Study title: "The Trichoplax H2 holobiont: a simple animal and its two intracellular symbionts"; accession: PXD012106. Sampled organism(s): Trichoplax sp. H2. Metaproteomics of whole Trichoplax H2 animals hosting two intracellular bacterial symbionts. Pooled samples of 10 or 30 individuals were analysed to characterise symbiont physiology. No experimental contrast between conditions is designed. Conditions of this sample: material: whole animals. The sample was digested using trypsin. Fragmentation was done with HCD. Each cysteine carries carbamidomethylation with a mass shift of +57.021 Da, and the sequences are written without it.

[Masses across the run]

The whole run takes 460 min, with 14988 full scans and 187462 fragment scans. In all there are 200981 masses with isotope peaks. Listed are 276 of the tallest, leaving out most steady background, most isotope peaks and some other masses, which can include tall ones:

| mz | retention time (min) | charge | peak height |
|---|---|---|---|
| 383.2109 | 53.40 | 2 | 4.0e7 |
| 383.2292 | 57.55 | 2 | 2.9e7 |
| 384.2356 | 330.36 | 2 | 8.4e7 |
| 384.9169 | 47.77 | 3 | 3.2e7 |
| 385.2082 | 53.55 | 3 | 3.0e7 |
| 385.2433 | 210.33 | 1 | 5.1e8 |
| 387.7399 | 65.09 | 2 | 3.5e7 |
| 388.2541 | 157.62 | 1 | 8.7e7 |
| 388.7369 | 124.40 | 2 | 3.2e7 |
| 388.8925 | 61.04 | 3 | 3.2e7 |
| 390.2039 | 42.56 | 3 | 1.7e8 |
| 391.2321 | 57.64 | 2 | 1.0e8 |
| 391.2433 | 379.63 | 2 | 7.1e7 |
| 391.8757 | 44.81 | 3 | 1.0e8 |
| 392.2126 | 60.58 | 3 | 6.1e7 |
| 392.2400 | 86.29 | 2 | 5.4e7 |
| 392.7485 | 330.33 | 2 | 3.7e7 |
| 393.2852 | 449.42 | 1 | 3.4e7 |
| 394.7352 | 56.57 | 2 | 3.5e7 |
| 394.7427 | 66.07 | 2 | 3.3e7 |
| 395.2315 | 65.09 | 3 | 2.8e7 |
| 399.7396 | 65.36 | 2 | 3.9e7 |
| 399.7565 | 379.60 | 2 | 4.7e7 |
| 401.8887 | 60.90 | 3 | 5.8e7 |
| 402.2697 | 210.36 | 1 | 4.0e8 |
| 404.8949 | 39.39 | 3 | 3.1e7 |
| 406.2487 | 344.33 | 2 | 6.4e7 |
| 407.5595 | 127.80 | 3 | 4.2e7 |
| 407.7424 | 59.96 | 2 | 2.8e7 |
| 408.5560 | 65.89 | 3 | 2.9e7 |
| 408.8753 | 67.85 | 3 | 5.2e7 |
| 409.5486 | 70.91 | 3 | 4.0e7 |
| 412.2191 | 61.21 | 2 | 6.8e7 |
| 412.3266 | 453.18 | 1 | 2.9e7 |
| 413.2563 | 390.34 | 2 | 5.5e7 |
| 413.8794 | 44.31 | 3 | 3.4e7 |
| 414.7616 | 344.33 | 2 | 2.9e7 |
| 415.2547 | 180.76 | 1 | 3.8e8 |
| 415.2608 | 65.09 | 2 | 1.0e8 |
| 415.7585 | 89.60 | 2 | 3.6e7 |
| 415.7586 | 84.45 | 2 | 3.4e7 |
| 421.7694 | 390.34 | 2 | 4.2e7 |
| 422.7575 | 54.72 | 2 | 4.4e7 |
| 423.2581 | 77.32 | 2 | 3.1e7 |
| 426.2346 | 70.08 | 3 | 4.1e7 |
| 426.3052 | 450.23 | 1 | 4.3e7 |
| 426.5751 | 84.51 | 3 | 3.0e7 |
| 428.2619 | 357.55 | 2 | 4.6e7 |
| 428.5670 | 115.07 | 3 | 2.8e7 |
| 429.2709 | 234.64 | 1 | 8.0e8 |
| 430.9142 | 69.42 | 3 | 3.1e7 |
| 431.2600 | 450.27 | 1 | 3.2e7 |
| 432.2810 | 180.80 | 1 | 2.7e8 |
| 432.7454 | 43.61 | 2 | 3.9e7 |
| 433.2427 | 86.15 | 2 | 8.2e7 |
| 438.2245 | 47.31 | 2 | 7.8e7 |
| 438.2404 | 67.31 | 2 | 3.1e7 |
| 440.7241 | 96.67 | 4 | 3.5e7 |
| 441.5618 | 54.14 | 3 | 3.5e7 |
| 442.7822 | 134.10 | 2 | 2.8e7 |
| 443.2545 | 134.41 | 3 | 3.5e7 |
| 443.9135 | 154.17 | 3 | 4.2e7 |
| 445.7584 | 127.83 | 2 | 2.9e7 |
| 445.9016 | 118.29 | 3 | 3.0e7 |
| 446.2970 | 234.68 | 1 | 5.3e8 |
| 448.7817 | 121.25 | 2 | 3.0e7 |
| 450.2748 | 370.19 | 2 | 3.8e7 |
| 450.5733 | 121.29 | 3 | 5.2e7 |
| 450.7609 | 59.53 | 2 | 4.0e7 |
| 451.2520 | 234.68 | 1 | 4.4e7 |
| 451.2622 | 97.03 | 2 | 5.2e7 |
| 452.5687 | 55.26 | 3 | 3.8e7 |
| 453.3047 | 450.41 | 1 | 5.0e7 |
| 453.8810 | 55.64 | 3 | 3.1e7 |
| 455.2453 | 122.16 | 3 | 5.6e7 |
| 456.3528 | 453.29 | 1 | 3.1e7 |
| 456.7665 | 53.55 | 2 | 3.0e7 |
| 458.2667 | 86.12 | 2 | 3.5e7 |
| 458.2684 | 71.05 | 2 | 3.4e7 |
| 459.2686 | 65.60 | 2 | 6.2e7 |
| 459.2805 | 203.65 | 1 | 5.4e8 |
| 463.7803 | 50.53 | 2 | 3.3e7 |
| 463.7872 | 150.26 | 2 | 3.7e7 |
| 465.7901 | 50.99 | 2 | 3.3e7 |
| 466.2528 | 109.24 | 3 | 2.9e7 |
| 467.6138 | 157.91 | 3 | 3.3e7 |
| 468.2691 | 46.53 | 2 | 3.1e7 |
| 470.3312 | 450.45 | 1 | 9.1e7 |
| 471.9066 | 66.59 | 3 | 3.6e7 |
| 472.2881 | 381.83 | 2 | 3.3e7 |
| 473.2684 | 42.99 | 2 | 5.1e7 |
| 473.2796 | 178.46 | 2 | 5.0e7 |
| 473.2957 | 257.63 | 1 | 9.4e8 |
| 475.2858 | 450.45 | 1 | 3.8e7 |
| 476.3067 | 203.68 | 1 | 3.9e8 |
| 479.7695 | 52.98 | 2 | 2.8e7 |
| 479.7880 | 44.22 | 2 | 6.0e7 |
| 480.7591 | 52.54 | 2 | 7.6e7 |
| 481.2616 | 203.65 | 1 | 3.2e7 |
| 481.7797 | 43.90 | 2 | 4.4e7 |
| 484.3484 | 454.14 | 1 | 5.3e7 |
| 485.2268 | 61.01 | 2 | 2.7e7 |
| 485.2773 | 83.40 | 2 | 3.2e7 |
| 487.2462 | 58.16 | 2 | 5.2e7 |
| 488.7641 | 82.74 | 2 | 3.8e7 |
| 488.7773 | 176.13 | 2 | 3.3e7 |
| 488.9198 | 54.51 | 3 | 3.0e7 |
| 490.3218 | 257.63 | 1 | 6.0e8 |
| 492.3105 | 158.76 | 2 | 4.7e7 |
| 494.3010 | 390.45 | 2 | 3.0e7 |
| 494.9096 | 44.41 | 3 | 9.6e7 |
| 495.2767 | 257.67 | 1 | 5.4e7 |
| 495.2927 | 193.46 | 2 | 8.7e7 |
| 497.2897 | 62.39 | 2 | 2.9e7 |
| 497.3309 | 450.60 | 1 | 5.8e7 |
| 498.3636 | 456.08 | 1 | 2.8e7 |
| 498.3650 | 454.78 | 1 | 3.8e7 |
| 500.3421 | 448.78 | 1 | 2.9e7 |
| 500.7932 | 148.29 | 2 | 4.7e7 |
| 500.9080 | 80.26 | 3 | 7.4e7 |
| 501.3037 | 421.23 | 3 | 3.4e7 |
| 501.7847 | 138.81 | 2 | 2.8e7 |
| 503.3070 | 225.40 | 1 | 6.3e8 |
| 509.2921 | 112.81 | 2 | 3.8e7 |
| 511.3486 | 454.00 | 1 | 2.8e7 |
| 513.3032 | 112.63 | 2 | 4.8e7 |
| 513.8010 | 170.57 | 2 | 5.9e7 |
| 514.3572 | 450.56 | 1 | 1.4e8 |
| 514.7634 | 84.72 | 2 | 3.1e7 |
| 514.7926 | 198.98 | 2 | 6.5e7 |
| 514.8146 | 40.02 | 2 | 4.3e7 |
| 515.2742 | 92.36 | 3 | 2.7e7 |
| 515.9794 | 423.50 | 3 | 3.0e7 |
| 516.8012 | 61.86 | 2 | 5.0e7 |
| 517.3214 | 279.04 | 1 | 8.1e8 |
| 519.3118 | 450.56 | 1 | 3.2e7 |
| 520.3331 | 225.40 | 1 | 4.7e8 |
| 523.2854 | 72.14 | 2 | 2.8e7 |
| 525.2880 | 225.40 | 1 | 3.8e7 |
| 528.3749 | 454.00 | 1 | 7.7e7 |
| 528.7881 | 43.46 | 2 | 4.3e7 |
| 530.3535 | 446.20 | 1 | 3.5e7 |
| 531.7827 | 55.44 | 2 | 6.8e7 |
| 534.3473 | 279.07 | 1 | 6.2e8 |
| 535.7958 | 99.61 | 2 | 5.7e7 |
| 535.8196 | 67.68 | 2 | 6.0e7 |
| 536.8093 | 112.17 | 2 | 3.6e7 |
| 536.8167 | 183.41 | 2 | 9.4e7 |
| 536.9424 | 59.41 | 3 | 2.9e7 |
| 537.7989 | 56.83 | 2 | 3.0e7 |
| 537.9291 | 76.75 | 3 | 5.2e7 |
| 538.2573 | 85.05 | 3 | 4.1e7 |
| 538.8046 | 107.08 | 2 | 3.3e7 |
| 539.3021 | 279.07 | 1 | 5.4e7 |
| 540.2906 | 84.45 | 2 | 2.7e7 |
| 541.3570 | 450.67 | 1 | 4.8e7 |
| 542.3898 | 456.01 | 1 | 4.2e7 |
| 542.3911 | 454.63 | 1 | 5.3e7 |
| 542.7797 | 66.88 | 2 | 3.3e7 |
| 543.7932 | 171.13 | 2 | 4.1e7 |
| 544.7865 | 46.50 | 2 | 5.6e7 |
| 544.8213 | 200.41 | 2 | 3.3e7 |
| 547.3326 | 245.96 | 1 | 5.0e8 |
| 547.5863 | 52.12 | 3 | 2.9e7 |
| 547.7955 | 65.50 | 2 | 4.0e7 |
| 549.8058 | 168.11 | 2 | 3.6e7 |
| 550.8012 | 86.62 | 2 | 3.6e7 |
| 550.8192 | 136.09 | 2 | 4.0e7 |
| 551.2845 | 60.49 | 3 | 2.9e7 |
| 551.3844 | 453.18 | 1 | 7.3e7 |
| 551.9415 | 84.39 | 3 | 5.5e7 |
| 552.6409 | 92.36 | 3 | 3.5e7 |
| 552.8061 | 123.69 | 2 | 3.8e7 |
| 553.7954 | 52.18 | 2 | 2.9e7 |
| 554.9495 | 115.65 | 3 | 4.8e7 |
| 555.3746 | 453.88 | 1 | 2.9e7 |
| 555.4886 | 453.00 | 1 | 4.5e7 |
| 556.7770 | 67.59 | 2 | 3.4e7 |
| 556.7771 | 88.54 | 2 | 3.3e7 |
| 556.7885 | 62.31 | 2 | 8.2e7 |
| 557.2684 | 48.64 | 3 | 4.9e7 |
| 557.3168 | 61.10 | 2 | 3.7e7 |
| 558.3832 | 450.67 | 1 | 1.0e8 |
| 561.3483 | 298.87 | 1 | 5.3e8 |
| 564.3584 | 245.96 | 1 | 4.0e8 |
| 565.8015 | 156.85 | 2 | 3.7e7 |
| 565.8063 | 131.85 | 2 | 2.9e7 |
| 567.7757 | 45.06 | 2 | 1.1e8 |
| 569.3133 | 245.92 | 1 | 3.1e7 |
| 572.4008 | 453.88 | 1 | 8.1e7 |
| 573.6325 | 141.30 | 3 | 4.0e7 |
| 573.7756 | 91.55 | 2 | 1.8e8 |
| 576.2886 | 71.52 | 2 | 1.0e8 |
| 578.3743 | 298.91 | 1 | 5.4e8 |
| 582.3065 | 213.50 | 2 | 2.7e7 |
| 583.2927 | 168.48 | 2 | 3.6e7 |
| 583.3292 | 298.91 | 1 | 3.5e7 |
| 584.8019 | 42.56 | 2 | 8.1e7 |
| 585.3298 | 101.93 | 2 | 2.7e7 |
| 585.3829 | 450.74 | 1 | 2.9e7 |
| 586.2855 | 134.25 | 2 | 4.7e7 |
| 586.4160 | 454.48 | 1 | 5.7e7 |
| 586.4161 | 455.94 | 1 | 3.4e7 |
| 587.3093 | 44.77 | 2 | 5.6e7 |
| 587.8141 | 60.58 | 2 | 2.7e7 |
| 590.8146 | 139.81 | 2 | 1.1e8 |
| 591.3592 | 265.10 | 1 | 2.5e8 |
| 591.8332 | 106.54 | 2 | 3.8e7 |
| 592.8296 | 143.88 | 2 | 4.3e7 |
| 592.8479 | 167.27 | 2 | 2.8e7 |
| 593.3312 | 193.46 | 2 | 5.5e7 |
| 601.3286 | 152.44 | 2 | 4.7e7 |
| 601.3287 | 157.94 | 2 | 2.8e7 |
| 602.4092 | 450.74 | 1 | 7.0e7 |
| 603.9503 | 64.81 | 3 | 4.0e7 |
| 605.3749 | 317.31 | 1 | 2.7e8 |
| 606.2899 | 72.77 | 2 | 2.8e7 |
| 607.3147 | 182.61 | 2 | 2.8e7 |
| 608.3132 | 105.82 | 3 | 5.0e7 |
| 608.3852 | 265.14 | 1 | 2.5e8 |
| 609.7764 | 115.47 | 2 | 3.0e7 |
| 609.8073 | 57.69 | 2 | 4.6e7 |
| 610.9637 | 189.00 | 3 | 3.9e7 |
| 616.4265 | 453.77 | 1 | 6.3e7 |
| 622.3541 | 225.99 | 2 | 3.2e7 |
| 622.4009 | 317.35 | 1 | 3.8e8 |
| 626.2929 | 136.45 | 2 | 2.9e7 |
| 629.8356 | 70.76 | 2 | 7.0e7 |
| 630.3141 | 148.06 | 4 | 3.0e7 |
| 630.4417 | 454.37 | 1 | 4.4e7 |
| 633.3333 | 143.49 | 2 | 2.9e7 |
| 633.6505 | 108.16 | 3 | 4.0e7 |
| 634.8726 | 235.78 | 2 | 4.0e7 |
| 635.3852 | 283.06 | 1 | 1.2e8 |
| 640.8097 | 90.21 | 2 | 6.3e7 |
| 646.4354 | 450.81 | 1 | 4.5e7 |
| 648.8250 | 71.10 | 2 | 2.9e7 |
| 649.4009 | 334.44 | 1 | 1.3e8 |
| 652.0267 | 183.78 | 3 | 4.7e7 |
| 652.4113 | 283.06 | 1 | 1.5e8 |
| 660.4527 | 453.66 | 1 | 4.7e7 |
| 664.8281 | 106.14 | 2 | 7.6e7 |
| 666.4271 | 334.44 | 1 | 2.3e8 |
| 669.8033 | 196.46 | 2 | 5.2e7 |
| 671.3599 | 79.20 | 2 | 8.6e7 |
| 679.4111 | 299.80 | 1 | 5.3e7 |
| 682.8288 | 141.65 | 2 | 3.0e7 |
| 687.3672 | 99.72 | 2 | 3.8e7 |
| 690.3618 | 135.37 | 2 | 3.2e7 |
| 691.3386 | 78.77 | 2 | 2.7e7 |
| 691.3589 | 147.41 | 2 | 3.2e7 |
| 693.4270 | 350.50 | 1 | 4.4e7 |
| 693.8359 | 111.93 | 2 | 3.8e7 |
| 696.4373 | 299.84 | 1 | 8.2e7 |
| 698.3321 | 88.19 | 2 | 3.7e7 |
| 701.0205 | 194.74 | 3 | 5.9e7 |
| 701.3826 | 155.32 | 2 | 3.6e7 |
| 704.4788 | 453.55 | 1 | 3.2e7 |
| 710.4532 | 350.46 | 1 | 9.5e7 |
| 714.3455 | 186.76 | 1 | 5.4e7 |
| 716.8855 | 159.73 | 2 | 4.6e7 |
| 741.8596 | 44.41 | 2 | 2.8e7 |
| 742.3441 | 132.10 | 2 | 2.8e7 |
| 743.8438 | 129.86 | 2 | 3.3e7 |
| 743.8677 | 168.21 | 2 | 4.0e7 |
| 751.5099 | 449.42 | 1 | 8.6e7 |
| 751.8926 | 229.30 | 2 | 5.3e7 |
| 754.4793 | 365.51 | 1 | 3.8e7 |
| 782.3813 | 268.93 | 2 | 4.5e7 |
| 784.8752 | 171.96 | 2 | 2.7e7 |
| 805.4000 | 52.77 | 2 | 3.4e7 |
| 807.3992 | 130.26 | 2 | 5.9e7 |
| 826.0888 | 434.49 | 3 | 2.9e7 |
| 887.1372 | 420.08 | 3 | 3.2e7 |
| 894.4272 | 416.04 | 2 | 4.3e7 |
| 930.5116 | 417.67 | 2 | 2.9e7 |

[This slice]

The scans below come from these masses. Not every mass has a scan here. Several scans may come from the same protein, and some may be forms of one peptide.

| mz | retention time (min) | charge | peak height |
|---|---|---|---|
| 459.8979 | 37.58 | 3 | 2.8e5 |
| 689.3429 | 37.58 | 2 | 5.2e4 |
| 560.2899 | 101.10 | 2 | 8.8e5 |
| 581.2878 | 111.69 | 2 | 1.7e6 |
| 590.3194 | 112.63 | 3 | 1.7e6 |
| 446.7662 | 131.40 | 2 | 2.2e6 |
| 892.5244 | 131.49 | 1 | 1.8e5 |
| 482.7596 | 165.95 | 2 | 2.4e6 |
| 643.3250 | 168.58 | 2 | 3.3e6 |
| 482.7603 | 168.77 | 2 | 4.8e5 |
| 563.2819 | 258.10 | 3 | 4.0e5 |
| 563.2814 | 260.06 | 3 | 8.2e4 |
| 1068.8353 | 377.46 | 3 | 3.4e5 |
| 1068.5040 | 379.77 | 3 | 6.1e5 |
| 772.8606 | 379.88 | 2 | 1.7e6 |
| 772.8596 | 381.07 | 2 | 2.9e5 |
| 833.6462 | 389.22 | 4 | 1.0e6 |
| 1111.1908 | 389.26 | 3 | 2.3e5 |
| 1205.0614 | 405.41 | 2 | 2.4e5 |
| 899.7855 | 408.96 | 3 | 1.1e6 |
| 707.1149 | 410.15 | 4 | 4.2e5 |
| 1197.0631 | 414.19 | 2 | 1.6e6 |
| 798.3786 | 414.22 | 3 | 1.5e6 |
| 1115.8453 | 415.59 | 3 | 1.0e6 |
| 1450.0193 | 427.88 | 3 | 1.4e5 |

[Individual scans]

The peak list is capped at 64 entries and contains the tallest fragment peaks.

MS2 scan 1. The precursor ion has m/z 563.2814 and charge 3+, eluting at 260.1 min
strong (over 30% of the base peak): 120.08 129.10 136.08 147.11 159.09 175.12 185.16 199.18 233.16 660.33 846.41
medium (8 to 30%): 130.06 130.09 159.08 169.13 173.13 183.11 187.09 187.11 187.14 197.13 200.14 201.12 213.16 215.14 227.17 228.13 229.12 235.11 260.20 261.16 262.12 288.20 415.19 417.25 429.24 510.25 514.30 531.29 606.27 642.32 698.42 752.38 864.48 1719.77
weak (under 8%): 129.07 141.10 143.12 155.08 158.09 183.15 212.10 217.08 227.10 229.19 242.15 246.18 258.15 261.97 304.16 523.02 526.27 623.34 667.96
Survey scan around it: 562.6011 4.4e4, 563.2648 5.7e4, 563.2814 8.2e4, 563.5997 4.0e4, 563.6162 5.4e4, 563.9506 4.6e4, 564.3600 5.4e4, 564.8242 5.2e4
Proposed sequence: VITDINDAWENLER
Conf.: 0.99
Runners-up: none found
Fragment ions: 175.12 is y1 | 304.16 is y2 | 417.25 is y3 | 531.29 is y4 | 660.33 is y5 | 846.41 is y6 | 213.16 is b2 | 429.24 is b4 | 158.09 is y1-NH3 | 642.32 is y5-H2O | 415.19 is y6-NH3++ | 185.16 is a2 | 159.09 is imm(W)

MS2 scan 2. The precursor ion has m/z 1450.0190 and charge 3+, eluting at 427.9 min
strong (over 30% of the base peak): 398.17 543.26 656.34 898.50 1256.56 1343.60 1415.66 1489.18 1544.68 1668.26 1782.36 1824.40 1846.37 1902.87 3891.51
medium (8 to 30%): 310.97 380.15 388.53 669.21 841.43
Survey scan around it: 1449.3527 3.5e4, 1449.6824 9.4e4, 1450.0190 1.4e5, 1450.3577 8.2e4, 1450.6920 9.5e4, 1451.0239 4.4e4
Proposed sequence: WLDGAIEDLEDIYDVNSLKELEELEASYNELN(deam)EEFAK selected as M+1
Conf.: 0.20
Runners-up: WLDGAIEDLEDIYDVNSLKELEELEASYN(deam)ELNEEFAK selected as M+1 (0.20); WLDGAIEDLEDIYDVN(deam)SLKELEELEASYNELNEEFAK selected as M+1 (0.15)
Fragment ions for the leading candidate: 1415.66 is y12 | 1544.68 is y13 | 1489.18 is y25++ | 1846.37 is y31++ | 1902.87 is y32++ | 543.26 is b5 | 656.34 is b6

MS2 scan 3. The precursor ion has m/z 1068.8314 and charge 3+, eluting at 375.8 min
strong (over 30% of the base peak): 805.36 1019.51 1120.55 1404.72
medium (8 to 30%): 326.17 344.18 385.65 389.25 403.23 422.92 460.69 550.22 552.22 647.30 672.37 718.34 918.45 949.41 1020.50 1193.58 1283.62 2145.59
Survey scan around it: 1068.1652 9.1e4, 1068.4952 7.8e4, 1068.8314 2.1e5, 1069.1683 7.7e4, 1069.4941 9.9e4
Proposed sequence: ITEICENLKDFGAADNEYTTISAEDIDR selected as M+1
Conf.: 0.85
Runners-up: none found
Fragment ions: 403.23 is y3 | 647.30 is y5 | 718.34 is y6 | 805.36 is y7 | 918.45 is y8 | 1019.51 is y9 | 1120.55 is y10 | 1283.62 is y11 | 344.18 is b3 | 326.17 is b3-H2O

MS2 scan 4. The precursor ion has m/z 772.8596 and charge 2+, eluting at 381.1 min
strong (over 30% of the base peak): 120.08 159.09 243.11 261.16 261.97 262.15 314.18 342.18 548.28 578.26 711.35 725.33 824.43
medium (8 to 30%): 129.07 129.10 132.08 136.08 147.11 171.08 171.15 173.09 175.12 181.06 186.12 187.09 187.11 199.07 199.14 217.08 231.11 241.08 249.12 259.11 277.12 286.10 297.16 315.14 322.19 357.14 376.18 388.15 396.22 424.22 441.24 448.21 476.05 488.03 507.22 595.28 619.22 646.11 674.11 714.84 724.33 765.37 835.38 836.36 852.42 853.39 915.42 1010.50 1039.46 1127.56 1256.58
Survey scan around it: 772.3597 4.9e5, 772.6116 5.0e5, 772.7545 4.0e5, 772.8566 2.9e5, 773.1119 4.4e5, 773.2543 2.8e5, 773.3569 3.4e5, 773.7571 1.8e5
Proposed sequence: EFEEWIYPEFR
Conf.: 0.99
Runners-up: none found
Fragment ions: 175.12 is y1 | 322.19 is y2 | 548.28 is y4 | 711.35 is y5 | 824.43 is y6 | 1010.50 is y7 | 277.12 is b2 | 259.11 is b2-H2O | 388.15 is b3-H2O | 249.12 is a2 | 120.08 is imm(F) | 136.08 is imm(Y) | 159.09 is imm(W)

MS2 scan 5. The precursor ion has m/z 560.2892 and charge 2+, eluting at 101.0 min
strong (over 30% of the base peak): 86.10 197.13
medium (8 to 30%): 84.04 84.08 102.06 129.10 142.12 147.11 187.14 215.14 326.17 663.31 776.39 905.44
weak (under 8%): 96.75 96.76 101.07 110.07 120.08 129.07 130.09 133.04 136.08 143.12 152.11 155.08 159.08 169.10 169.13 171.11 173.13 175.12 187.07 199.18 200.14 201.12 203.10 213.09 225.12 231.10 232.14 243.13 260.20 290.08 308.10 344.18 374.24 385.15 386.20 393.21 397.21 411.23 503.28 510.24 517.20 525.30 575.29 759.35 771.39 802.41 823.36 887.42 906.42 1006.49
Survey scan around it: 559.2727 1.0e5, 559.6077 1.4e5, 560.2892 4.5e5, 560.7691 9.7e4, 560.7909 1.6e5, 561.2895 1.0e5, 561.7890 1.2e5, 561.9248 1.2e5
Proposed sequence: ITEICENLK
Conf.: 0.99
Runners-up: none found
Fragment ions: 147.11 is y1 | 260.20 is y2 | 374.24 is y3 | 503.28 is y4 | 663.31 is y5 | 776.39 is y6 | 905.44 is y7 | 1006.49 is y8 | 215.14 is b2 | 344.18 is b3 | 129.10 is y1-H2O | 130.09 is y1-NH3 | 887.42 is y7-H2O | 197.13 is b2-H2O | 326.17 is b3-H2O | 187.14 is a2 | 203.10 is internal TE-CO | 213.09 is internal TE-H2O | 225.12 is internal EI-H2O | 231.10 is internal TE | 243.13 is internal EI | 517.20 is internal ICEN | 84.04 is imm(E-H2O) | 84.08 is imm(K-NH3) | 86.10 is imm(L/I) | 102.06 is imm(E) | 133.04 is imm(C(cam))

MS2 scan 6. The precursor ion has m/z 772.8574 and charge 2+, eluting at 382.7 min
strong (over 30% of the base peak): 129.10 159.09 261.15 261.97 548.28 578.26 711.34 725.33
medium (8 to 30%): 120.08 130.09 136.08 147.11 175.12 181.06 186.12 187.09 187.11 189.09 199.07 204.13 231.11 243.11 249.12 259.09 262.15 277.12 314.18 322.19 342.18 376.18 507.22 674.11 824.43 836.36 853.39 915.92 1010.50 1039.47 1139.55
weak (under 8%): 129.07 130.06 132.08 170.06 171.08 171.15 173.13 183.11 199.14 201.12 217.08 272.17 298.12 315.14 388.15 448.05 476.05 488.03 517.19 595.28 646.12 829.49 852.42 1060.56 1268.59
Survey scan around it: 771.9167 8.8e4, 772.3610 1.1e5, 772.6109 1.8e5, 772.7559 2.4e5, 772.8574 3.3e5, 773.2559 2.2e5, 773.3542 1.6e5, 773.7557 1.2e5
The same precursor as scan 4, but 2 min later. Recurring here: scan 4's b2, y1, y2, y4, y5, y6 and y7.
Proposed sequence: EFEEWIYPEFR
Conf.: 0.99
Runners-up: none found
Fragment ions: 175.12 is y1 | 322.19 is y2 | 548.28 is y4 | 711.34 is y5 | 824.43 is y6 | 1010.50 is y7 | 1139.55 is y8 | 1268.59 is y9 | 277.12 is b2 | 388.15 is b3-H2O | 517.19 is b4-H2O | 249.12 is a2 | 120.08 is imm(F) | 136.08 is imm(Y) | 159.09 is imm(W)

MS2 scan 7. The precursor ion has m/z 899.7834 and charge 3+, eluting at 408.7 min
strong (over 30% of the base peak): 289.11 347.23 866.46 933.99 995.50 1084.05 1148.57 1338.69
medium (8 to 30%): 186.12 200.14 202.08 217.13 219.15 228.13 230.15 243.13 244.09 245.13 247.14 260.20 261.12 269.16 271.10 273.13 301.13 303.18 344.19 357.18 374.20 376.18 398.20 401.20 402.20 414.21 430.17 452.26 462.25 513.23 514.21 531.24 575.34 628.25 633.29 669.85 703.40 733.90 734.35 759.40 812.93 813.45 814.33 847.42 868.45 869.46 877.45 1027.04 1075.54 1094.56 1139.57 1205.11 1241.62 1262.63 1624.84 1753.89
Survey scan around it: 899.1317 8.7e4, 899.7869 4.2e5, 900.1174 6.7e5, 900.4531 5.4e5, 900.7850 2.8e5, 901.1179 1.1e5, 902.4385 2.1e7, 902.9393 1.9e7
Proposed sequence: SSNLENWIEGTKPFVEYGAIDSLK
Conf.: 0.99
Runners-up: none found
Fragment ions: 260.20 is y2 | 347.23 is y3 | 462.25 is y4 | 575.34 is y5 | 703.40 is y7 | 866.46 is y8 | 995.50 is y9 | 1094.56 is y10 | 1338.69 is y12 | 669.85 is y12++ | 733.90 is y13++ | 1624.84 is y15 | 812.93 is y15++ | 1753.89 is y16 | 877.45 is y16++ | 933.99 is y17++ | 1027.04 is y18++ | 1084.05 is y19++ | 1148.57 is y20++ | 1205.11 is y21++ | 289.11 is b3 | 402.20 is b4 | 531.24 is b5 | 868.45 is y16-H2O++ | 1075.54 is y19-NH3++ | 1139.57 is y20-H2O++ | 271.10 is b3-H2O | 513.23 is b5-H2O | 514.21 is b5-NH3 | 628.25 is b6-NH3 | 814.33 is b7-NH3 | 261.12 is a3 | 374.20 is a4 | 200.14 is internal NL-CO | 202.08 is internal SN | 217.13 is internal PF-CO | 219.15 is internal FV-CO | 228.13 is internal NL | 230.15 is internal TK | 243.13 is internal LE | 244.09 is internal EN | 245.13 is internal PF | 247.14 is internal FV | 273.13 is internal NW-CO | 301.13 is internal NW | 344.19 is internal PFV | 357.18 is internal NLE | 376.18 is internal FVE | 401.20 is internal IEGT | 414.21 is internal NWI | 430.17 is internal ENW

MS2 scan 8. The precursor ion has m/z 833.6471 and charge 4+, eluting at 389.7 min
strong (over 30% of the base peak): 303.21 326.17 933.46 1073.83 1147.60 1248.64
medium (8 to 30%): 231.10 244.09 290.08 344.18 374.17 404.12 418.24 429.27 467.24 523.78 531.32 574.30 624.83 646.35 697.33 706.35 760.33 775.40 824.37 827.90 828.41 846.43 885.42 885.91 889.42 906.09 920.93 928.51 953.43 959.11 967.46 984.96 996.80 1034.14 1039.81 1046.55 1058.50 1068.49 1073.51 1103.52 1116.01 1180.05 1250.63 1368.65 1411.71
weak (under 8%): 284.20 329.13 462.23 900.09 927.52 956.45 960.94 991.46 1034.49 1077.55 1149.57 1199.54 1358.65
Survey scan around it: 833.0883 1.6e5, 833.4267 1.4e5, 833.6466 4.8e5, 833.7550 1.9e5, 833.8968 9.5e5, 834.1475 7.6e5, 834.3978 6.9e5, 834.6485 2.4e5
Proposed sequence: ITEICENLKDFGAADNEYTTISAEDIDRK
Conf.: 0.99
Runners-up: none found
Fragment ions: 303.21 is y2 | 418.24 is y3 | 531.32 is y4 | 646.35 is y5 | 775.40 is y6 | 846.43 is y7 | 933.46 is y8 | 467.24 is y8++ | 1046.55 is y9 | 523.78 is y9++ | 1147.60 is y10 | 574.30 is y10++ | 1248.64 is y11 | 624.83 is y11++ | 1411.71 is y12 | 706.35 is y12++ | 827.90 is y14++ | 885.42 is y15++ | 920.93 is y16++ | 956.45 is y17++ | 984.96 is y18++ | 1058.50 is y19++ | 1116.01 is y20++ | 1180.05 is y21++ | 959.11 is y25+++ | 996.80 is y26+++ | 1039.81 is y27+++ | 1073.51 is y28+++ | 344.18 is b3 | 960.94 is b17++ | 326.17 is b3-H2O | 231.10 is internal TE | 244.09 is internal EN | 290.08 is internal CE | 404.12 is internal CEN | 828.41 is y14++ isotope

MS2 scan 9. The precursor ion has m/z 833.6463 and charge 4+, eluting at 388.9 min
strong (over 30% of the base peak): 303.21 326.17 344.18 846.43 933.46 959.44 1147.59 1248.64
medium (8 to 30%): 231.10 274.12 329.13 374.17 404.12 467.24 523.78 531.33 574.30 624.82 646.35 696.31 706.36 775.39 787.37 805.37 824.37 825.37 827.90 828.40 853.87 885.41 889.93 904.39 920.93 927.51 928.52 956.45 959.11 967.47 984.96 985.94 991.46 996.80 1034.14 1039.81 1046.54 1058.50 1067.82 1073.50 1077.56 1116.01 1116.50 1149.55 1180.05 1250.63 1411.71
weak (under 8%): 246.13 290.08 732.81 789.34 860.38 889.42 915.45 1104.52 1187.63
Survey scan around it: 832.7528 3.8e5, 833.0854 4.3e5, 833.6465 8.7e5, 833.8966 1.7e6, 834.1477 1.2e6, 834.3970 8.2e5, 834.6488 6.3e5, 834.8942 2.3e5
The same precursor as scan 8. Shared peaks include scan 8's y18++, y19++, y20++, y21++, y25+++, y26+++, y27+++ and y28+++.
Proposed sequence: ITEICENLKDFGAADNEYTTISAEDIDRK
Conf.: 0.99
Runners-up: none found
Fragment ions: 303.21 is y2 | 531.33 is y4 | 646.35 is y5 | 775.39 is y6 | 846.43 is y7 | 933.46 is y8 | 467.24 is y8++ | 1046.54 is y9 | 523.78 is y9++ | 1147.59 is y10 | 574.30 is y10++ | 1248.64 is y11 | 624.82 is y11++ | 1411.71 is y12 | 706.36 is y12++ | 827.90 is y14++ | 885.41 is y15++ | 920.93 is y16++ | 956.45 is y17++ | 984.96 is y18++ | 1058.50 is y19++ | 1116.01 is y20++ | 1180.05 is y21++ | 959.11 is y25+++ | 996.80 is y26+++ | 1039.81 is y27+++ | 1073.50 is y28+++ | 805.37 is y28++++ | 344.18 is b3 | 860.38 is b7 | 915.45 is y8-H2O | 326.17 is b3-H2O | 231.10 is internal TE | 246.13 is internal IC-CO | 274.12 is internal IC | 290.08 is internal CE | 404.12 is internal CEN | 828.40 is y14++ isotope | 1116.50 is y20++ isotope

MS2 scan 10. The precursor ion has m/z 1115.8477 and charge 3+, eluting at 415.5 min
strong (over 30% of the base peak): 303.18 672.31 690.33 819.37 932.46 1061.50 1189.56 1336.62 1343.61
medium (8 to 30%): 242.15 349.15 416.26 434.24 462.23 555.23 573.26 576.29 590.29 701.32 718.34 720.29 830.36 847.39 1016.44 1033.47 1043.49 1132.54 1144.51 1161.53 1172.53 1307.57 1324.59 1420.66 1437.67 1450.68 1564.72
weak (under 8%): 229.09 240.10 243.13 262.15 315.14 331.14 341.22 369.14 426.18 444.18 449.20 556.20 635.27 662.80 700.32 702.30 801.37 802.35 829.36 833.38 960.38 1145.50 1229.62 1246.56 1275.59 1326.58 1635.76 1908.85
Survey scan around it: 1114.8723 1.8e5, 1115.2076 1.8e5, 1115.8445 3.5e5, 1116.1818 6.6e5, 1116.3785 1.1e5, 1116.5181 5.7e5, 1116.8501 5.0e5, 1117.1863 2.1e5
Proposed sequence: FSNLQQEWQYLGDTANNFGAEIENCLQR
Conf.: 0.99
Runners-up: none found
Fragment ions: 303.18 is y2 | 416.26 is y3 | 576.29 is y4 | 690.33 is y5 | 819.37 is y6 | 932.46 is y7 | 1061.50 is y8 | 1132.54 is y9 | 1189.56 is y10 | 1336.62 is y11 | 1450.68 is y12 | 1564.72 is y13 | 1635.76 is y14 | 1908.85 is y17 | 349.15 is b3 | 462.23 is b4 | 590.29 is b5 | 718.34 is b6 | 847.39 is b7 | 1033.47 is b8 | 1161.53 is b9 | 1324.59 is b10 | 1437.67 is b11 | 801.37 is y6-H2O | 802.35 is y6-NH3 | 1043.49 is y8-H2O | 1172.53 is y10-NH3 | 331.14 is b3-H2O | 573.26 is b5-NH3 | 701.32 is b6-NH3 | 830.36 is b7-NH3 | 1016.44 is b8-NH3 | 1144.51 is b9-NH3 | 1307.57 is b10-NH3 | 1420.66 is b11-NH3 | 434.24 is a4 | 229.09 is internal NN | 242.15 is internal LQ | 243.13 is internal EI | 315.14 is internal WQ | 444.18 is internal QEW | 449.20 is internal YLGD

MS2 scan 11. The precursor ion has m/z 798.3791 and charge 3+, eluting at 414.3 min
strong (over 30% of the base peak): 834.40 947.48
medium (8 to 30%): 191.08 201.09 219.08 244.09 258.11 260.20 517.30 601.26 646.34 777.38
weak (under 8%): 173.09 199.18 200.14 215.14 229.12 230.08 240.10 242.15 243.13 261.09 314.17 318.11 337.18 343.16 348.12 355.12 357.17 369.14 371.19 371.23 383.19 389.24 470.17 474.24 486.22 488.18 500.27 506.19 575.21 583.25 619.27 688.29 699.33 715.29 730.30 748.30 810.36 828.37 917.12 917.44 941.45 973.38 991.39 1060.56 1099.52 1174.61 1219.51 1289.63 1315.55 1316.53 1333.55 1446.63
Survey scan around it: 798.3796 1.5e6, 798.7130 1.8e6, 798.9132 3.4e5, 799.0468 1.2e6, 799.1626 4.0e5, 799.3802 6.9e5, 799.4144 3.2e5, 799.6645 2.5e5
Proposed sequence: SMEGTLEDQLDNLLGMEQEIK
Conf.: 0.99
Runners-up: none found
Fragment ions: 260.20 is y2 | 389.24 is y3 | 517.30 is y4 | 646.34 is y5 | 777.38 is y6 | 834.40 is y7 | 947.48 is y8 | 474.24 is y8++ | 1060.56 is y9 | 1174.61 is y10 | 1289.63 is y11 | 219.08 is b2 | 348.12 is b3 | 506.19 is b5 | 619.27 is b6 | 991.39 is b9 | 1219.51 is b11 | 1333.55 is b12 | 1446.63 is b13 | 371.23 is y3-H2O | 500.27 is y4-NH3 | 488.18 is b5-H2O | 601.26 is b6-H2O | 730.30 is b7-H2O | 973.38 is b9-H2O | 1315.55 is b12-H2O | 1316.53 is b12-NH3 | 191.08 is a2 | 215.14 is internal TL | 229.12 is internal LD | 230.08 is internal DN | 240.10 is internal EQ-H2O | 242.15 is internal QL | 243.13 is internal LE | 244.09 is internal DQ | 258.11 is internal EQ | 261.09 is internal ME | 318.11 is internal MEG | 343.16 is internal LDN | 357.17 is internal DQL | 371.19 is internal QEI | 486.22 is internal LEDQ

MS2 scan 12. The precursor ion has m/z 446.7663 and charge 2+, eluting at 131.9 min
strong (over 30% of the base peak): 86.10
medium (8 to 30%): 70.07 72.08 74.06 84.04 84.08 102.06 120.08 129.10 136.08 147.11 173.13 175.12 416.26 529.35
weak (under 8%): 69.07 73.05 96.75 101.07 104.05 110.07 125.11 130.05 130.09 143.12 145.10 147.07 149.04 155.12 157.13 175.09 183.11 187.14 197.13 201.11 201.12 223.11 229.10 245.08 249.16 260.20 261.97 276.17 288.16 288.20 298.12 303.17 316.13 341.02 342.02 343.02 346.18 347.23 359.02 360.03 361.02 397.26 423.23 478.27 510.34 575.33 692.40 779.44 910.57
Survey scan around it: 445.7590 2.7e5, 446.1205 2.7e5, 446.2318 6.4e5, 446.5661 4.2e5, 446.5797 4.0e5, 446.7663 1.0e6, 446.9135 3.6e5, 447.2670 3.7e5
Proposed sequence: LSYLLQR
Conf.: 0.99
Runners-up: none found
Fragment ions: 175.12 is y1 | 303.17 is y2 | 416.26 is y3 | 529.35 is y4 | 692.40 is y5 | 779.44 is y6 | 201.12 is b2 | 183.11 is b2-H2O | 346.18 is b3-H2O | 173.13 is a2 | 84.04 is imm(Q-NH3) | 86.10 is imm(L/I) | 101.07 is imm(Q) | 136.08 is imm(Y)

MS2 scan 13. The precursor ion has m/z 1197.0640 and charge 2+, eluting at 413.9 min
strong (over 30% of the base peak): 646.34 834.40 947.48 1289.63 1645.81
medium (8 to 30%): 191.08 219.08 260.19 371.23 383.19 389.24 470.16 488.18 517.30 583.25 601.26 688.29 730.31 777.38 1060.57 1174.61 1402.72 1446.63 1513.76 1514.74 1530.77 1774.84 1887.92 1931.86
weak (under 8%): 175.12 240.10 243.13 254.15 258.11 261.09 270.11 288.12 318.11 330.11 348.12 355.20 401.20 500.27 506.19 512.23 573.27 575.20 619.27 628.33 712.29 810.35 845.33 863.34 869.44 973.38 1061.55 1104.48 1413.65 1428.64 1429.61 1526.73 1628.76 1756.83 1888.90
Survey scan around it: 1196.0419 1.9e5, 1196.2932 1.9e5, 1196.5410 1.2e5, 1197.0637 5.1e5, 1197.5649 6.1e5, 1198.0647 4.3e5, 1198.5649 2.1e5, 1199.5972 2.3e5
The same neutral mass as scan 11, in a different charge state and at about the same time. Shared peaks include that scan's y4, y5, y6, y7, y8, y9, y10 and y11.
Proposed sequence: SMEGTLEDQLDNLLGMEQEIK
Conf.: 0.99
Runners-up: none found
Fragment ions: 260.19 is y2 | 389.24 is y3 | 517.30 is y4 | 646.34 is y5 | 777.38 is y6 | 834.40 is y7 | 947.48 is y8 | 1060.57 is y9 | 1174.61 is y10 | 1289.63 is y11 | 1402.72 is y12 | 1530.77 is y13 | 1645.81 is y14 | 1774.84 is y15 | 1887.92 is y16 | 219.08 is b2 | 348.12 is b3 | 506.19 is b5 | 619.27 is b6 | 863.34 is b8 | 1104.48 is b10 | 1446.63 is b13 | 371.23 is y3-H2O | 500.27 is y4-NH3 | 1513.76 is y13-NH3 | 1628.76 is y14-NH3 | 1756.83 is y15-H2O | 330.11 is b3-H2O | 488.18 is b5-H2O | 601.26 is b6-H2O | 730.31 is b7-H2O | 845.33 is b8-H2O | 973.38 is b9-H2O | 1429.61 is b13-NH3 | 191.08 is a2 | 240.10 is internal EQ-H2O | 243.13 is internal LE | 258.11 is internal EQ | 261.09 is internal ME | 270.11 is internal EGT-H2O | 288.12 is internal EGT | 318.11 is internal MEG | 401.20 is internal EGTL

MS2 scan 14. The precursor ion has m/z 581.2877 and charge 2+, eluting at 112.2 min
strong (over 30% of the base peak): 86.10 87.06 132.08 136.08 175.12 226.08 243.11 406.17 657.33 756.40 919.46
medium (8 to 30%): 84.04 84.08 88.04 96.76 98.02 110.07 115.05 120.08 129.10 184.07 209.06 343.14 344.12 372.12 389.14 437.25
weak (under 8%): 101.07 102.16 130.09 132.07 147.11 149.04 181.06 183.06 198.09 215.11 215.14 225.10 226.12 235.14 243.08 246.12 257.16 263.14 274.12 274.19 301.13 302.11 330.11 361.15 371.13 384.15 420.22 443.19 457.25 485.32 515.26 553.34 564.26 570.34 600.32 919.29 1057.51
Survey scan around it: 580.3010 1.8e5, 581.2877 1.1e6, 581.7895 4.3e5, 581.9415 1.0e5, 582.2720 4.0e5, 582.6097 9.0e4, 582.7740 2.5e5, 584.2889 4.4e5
Proposed sequence: NQYVGYYVR
Conf.: 0.99
Runners-up: none found
Fragment ions: 175.12 is y1 | 274.19 is y2 | 437.25 is y3 | 600.32 is y4 | 657.33 is y5 | 756.40 is y6 | 919.46 is y7 | 243.11 is b2 | 406.17 is b3 | 257.16 is y2-NH3 | 420.22 is y3-NH3 | 225.10 is b2-H2O | 226.08 is b2-NH3 | 389.14 is b3-NH3 | 87.06 is a1 | 215.11 is a2 | 235.14 is internal YV-CO | 263.14 is internal YV | 384.15 is internal GYY | 84.04 is imm(Q-NH3) | 101.07 is imm(Q) | 136.08 is imm(Y)

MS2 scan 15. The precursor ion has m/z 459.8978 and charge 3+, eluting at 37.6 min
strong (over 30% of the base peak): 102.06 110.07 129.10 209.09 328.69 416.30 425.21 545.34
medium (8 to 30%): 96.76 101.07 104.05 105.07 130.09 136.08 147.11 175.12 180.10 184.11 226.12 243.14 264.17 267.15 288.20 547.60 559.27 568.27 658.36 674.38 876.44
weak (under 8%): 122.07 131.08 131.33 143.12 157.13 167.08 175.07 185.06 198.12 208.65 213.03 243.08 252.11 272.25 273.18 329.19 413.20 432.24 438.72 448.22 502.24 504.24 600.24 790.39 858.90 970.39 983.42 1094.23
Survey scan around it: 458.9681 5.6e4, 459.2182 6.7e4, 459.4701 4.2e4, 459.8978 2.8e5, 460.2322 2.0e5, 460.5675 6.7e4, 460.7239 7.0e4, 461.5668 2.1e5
Proposed sequence: NKQMSDEELRK
Conf.: 0.99
Runners-up: none found
Fragment ions: 147.11 is y1 | 416.30 is y3 | 208.65 is y3++ | 545.34 is y4 | 273.18 is y4++ | 674.38 is y5 | 876.44 is y7 | 438.72 is y7++ | 504.24 is y8++ | 568.27 is y9++ | 243.14 is b2 | 502.24 is b4 | 129.10 is y1-H2O | 130.09 is y1-NH3 | 264.17 is y4-H2O++ | 328.69 is y5-H2O++ | 329.19 is y5-NH3++ | 559.27 is y9-H2O++ | 226.12 is b2-NH3 | 101.07 is imm(Q) | 102.06 is imm(E) | 104.05 is imm(M)

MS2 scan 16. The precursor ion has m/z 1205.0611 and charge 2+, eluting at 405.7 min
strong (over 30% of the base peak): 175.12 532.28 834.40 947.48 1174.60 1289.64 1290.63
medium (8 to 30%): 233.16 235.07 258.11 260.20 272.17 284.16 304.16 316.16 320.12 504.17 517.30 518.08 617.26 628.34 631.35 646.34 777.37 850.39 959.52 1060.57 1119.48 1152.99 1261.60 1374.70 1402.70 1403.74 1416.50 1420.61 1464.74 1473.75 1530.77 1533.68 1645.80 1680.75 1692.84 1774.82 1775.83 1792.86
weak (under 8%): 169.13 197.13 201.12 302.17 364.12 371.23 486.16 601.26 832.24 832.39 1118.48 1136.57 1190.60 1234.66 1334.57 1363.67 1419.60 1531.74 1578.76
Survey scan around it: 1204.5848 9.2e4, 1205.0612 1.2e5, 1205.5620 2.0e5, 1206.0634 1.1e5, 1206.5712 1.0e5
Against scan 11, this peptide measures about 15.99 Da heavier. Recurring here: scan 11's y4, y5, y6, y7, y8, y9, y10 and y11. Moved by the same mass: that scan's b2 to 235.07, b3 to 364.12.
Proposed sequence: SM(ox)EGTLEDQLDNLLGMEQEIK
Conf.: 0.99
Runners-up: none found
Fragment ions: 260.20 is y2 | 517.30 is y4 | 646.34 is y5 | 777.37 is y6 | 834.40 is y7 | 947.48 is y8 | 1060.57 is y9 | 1174.60 is y10 | 1289.64 is y11 | 1402.70 is y12 | 1530.77 is y13 | 1645.80 is y14 | 1774.82 is y15 | 235.07 is b2 | 364.12 is b3 | 371.23 is y3-H2O | 628.34 is y5-H2O | 504.17 is b5-H2O | 617.26 is b6-H2O | 1775.83 is y15 isotope

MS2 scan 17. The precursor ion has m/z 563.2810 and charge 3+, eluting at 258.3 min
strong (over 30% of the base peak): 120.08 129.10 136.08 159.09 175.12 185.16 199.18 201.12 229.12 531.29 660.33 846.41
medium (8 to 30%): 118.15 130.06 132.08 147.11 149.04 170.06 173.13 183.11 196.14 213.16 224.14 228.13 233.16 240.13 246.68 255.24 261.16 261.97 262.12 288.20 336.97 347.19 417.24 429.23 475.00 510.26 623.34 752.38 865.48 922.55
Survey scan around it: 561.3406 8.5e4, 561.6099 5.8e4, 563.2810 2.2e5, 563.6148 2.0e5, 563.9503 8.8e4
The same precursor as scan 1, but 2 min earlier. Shared peaks include that scan's b2, b4, y1, y3, y4, y5 and y6.
Proposed sequence: VITDINDAWENLER
Conf.: 0.99
Runners-up: none found
Fragment ions: 175.12 is y1 | 417.24 is y3 | 531.29 is y4 | 660.33 is y5 | 846.41 is y6 | 213.16 is b2 | 429.23 is b4 | 185.16 is a2 | 159.09 is imm(W)

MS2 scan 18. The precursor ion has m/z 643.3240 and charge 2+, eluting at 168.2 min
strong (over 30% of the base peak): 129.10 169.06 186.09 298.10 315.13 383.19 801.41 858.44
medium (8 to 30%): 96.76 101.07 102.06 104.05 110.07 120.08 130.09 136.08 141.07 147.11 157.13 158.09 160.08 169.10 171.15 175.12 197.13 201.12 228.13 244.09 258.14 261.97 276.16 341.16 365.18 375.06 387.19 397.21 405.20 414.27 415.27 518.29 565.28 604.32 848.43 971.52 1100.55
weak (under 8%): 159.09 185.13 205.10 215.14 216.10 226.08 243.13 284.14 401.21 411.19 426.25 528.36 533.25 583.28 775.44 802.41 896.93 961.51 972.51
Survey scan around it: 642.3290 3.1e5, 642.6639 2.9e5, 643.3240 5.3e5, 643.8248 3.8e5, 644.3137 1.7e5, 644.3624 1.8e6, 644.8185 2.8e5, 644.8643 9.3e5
Proposed sequence: ANEIGPWIEEK
Conf.: 0.99
Runners-up: none found
Fragment ions: 147.11 is y1 | 276.16 is y2 | 405.20 is y3 | 518.29 is y4 | 801.41 is y6 | 401.21 is y6++ | 858.44 is y7 | 971.52 is y8 | 186.09 is b2 | 315.13 is b3 | 129.10 is y1-H2O | 130.09 is y1-NH3 | 258.14 is y2-H2O | 387.19 is y3-H2O | 169.06 is b2-NH3 | 298.10 is b3-NH3 | 411.19 is b4-NH3 | 158.09 is a2 | 215.14 is internal EI-CO | 216.10 is internal NE-CO | 226.08 is internal NE-H2O | 243.13 is internal EI | 244.09 is internal NE | 284.14 is internal PW | 341.16 is internal GPW | 397.21 is internal EIGP | 102.06 is imm(E) | 159.09 is imm(W)

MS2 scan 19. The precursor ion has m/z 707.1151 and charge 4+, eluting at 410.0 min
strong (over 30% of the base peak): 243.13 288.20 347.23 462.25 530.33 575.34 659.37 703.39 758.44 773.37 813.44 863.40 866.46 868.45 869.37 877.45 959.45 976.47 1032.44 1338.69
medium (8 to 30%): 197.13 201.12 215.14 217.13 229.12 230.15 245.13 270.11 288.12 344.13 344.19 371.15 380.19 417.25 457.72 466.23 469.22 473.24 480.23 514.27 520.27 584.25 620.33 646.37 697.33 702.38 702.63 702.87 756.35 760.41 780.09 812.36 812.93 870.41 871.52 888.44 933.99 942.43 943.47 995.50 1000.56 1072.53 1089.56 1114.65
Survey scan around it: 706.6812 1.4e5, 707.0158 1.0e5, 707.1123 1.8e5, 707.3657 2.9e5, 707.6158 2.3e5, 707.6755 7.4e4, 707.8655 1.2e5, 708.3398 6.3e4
Against scan 7, the neutral mass is about 128.10 Da heavier. Recurring here: scan 7's y5, y7, y8, y9, y12, y15++, y16++ and y17++.
Proposed sequence: KSSNLENWIEGTKPFVEYGAIDSLK
Conf.: 0.99
Runners-up: none found
Fragment ions: 347.23 is y3 | 462.25 is y4 | 575.34 is y5 | 646.37 is y6 | 703.39 is y7 | 866.46 is y8 | 995.50 is y9 | 1338.69 is y12 | 812.93 is y15++ | 877.45 is y16++ | 933.99 is y17++ | 773.37 is b7 | 959.45 is b8 | 480.23 is b8++ | 1072.53 is b9 | 868.45 is y16-H2O++ | 756.35 is b7-NH3 | 942.43 is b8-NH3 | 201.12 is internal SL | 215.14 is internal LE-CO | 217.13 is internal PF-CO | 229.12 is internal VE | 230.15 is internal TK | 243.13 is internal LE | 245.13 is internal PF | 270.11 is internal EGT-H2O | 288.12 is internal EGT | 344.19 is internal PFV | 473.24 is internal PFVE | 813.44 is y15++ isotope

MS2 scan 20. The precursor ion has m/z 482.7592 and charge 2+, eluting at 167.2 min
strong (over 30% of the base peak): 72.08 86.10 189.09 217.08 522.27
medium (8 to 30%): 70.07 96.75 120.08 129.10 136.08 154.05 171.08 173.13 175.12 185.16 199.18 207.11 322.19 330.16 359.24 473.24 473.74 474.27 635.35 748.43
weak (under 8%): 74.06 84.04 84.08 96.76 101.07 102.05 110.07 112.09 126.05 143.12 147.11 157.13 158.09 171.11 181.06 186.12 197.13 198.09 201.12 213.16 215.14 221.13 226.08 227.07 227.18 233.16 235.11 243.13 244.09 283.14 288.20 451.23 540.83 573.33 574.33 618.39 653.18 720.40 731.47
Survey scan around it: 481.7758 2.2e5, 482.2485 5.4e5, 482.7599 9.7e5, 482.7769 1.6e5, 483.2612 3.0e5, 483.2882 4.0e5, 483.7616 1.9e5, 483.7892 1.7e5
Proposed sequence: SELLAEFR
Conf.: 0.99
Runners-up: none found
Fragment ions: 175.12 is y1 | 322.19 is y2 | 451.23 is y3 | 522.27 is y4 | 635.35 is y5 | 748.43 is y6 | 217.08 is b2 | 330.16 is b3 | 158.09 is y1-NH3 | 189.09 is a2 | 199.18 is internal LL-CO | 215.14 is internal EL-CO | 227.18 is internal LL | 243.13 is internal EL | 84.04 is imm(E-H2O) | 86.10 is imm(L/I) | 102.05 is imm(E) | 112.09 is imm(R-NH3) | 120.08 is imm(F)
Probable co-eluting peptide: QDFVDALR, charge 2, m/z 482.25; its peaks: 244.09 is b2 | 288.20 is y2 | 359.24 is y3 | 474.27 is y4 | 573.33 is y5 | 720.40 is y6

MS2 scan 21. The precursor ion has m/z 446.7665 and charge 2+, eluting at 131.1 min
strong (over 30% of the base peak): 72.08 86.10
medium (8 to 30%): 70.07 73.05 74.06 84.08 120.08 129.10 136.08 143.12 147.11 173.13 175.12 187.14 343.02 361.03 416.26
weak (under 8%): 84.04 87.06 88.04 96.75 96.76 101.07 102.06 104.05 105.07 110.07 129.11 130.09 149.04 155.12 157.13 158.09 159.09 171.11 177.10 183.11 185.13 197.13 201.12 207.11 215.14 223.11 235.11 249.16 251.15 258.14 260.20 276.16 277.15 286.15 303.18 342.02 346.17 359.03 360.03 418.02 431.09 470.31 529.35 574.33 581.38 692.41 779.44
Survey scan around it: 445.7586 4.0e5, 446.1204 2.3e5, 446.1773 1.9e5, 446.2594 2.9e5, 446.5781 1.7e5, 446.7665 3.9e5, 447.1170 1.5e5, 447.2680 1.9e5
The same precursor as scan 12. Shared peaks include scan 12's b2, y1, y2, y3, y4, y5 and y6.
Proposed sequence: LSYLLQR
Conf.: 0.99
Runners-up: none found
Fragment ions: 175.12 is y1 | 303.18 is y2 | 416.26 is y3 | 529.35 is y4 | 692.41 is y5 | 779.44 is y6 | 201.12 is b2 | 158.09 is y1-NH3 | 286.15 is y2-NH3 | 183.11 is b2-H2O | 346.17 is b3-H2O | 173.13 is a2 | 84.04 is imm(Q-NH3) | 86.10 is imm(L/I) | 101.07 is imm(Q) | 136.08 is imm(Y)

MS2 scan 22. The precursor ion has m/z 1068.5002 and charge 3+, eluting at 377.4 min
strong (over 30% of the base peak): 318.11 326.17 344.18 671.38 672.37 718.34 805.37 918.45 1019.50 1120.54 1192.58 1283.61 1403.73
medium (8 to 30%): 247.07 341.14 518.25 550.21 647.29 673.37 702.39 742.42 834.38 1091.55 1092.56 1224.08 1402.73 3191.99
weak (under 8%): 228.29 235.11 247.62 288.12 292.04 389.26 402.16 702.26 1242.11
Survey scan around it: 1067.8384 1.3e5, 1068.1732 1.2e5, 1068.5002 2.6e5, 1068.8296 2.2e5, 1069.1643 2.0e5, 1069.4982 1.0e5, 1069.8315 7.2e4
Relative to scan 9, this peptide measures about 128.08 Da lighter. Shared peaks include that scan's b3. Shifted by that mass: scan 9's y9 to 918.45 (y8 here), y10 to 1019.50 (y9 here), y11 to 1120.54 (y10 here), y12 to 1283.61 (y11 here).
Proposed sequence: ITEICENLKDFGAADNEYTTISAEDIDR
Conf.: 0.90
Runners-up: none found
Fragment ions: 518.25 is y4 | 647.29 is y5 | 718.34 is y6 | 805.37 is y7 | 918.45 is y8 | 1019.50 is y9 | 1120.54 is y10 | 1283.61 is y11 | 344.18 is b3 | 326.17 is b3-H2O | 288.12 is internal SAE

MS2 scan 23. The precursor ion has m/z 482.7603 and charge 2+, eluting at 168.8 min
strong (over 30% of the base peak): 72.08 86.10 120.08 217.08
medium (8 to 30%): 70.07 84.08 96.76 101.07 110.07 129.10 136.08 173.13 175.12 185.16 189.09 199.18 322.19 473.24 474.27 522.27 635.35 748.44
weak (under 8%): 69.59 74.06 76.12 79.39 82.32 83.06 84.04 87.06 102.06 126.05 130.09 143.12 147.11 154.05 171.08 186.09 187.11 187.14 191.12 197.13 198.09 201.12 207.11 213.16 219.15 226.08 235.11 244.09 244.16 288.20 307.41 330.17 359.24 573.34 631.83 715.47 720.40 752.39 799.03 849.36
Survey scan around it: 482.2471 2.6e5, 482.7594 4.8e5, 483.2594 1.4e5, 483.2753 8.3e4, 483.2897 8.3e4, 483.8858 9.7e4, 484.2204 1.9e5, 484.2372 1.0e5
Same precursor as scan 20, but 2 min later. Recurring here: scan 20's b2, b3, y1, y2, y4, y5 and y6.
Proposed sequence: SELLAEFR
Conf.: 0.98
Runners-up: none found
Fragment ions: 175.12 is y1 | 322.19 is y2 | 522.27 is y4 | 635.35 is y5 | 748.44 is y6 | 217.08 is b2 | 330.17 is b3 | 189.09 is a2 | 84.04 is imm(E-H2O) | 86.10 is imm(L/I) | 102.06 is imm(E) | 120.08 is imm(F)

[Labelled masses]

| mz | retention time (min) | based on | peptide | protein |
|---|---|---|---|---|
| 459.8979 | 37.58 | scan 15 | NKQMSDEELRK | Alpha-actinin (B3S0V2) |
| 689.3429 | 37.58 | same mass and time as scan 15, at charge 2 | NKQMSDEELRK | Alpha-actinin (B3S0V2) |
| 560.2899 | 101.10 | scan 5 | ITEICENLK | Alpha-actinin (B3S0V2) |
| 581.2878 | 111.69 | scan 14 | NQYVGYYVR | Alpha-actinin (B3S0V2) |
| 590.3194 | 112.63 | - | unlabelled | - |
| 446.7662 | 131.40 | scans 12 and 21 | LSYLLQR | Alpha-actinin (B3S0V2) |
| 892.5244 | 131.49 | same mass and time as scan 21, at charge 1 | LSYLLQR | Alpha-actinin (B3S0V2) |
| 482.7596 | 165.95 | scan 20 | SELLAEFR | Alpha-actinin (B3S0V2) |
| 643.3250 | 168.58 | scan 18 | ANEIGPWIEEK | Alpha-actinin (B3S0V2) |
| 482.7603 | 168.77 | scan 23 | SELLAEFR | Alpha-actinin (B3S0V2) |
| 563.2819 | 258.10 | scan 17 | VITDINDAWENLER | Alpha-actinin (B3S0V2) |
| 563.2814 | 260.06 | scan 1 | VITDINDAWENLER | Alpha-actinin (B3S0V2) |
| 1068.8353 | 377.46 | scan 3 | ITEICENLKDFGAADNEYTTISAEDIDR selected as M+1 | Alpha-actinin (B3S0V2) |
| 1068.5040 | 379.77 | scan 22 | ITEICENLKDFGAADNEYTTISAEDIDR | Alpha-actinin (B3S0V2) |
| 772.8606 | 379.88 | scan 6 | EFEEWIYPEFR | Alpha-actinin (B3S0V2) |
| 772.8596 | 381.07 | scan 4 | EFEEWIYPEFR | Alpha-actinin (B3S0V2) |
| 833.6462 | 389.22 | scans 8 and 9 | ITEICENLKDFGAADNEYTTISAEDIDRK | Alpha-actinin (B3S0V2) |
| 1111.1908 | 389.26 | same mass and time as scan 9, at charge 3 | ITEICENLKDFGAADNEYTTISAEDIDRK | Alpha-actinin (B3S0V2) |
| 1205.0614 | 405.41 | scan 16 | SM(ox)EGTLEDQLDNLLGMEQEIK | Alpha-actinin (B3S0V2) |
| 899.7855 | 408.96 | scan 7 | SSNLENWIEGTKPFVEYGAIDSLK | Alpha-actinin (B3S0V2) |
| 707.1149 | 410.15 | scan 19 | KSSNLENWIEGTKPFVEYGAIDSLK | Alpha-actinin (B3S0V2) |
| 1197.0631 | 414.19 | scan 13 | SMEGTLEDQLDNLLGMEQEIK | Alpha-actinin (B3S0V2) |
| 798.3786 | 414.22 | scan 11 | SMEGTLEDQLDNLLGMEQEIK | Alpha-actinin (B3S0V2) |
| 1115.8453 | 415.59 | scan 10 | FSNLQQEWQYLGDTANNFGAEIENCLQR | Alpha-actinin (B3S0V2) |
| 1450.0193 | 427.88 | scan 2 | WLDGAIEDLEDIYDVNSLKELEELEASYNELN(deam)EEFAK selected as M+1 (only a guess) | Alpha-actinin (B3S0V2), if the peptide is right |

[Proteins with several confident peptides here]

- Scans 1, 3, 4, 5, 6, 7, 8, 9, 10, 11, 12, 13, 14, 15, 16, 17, 18, 19, 20, 21, 22 and 23: 14 peptides of Alpha-actinin (TRIADDRAFT_37811, B3S0V2, Trichoplax adhaerens). These scans cover residues 356-369, 373-383, 388-394, 398-422, 472-499, 564-592, 604-622 and 628-668 of its 880 residues. Scan 2 may belong here too.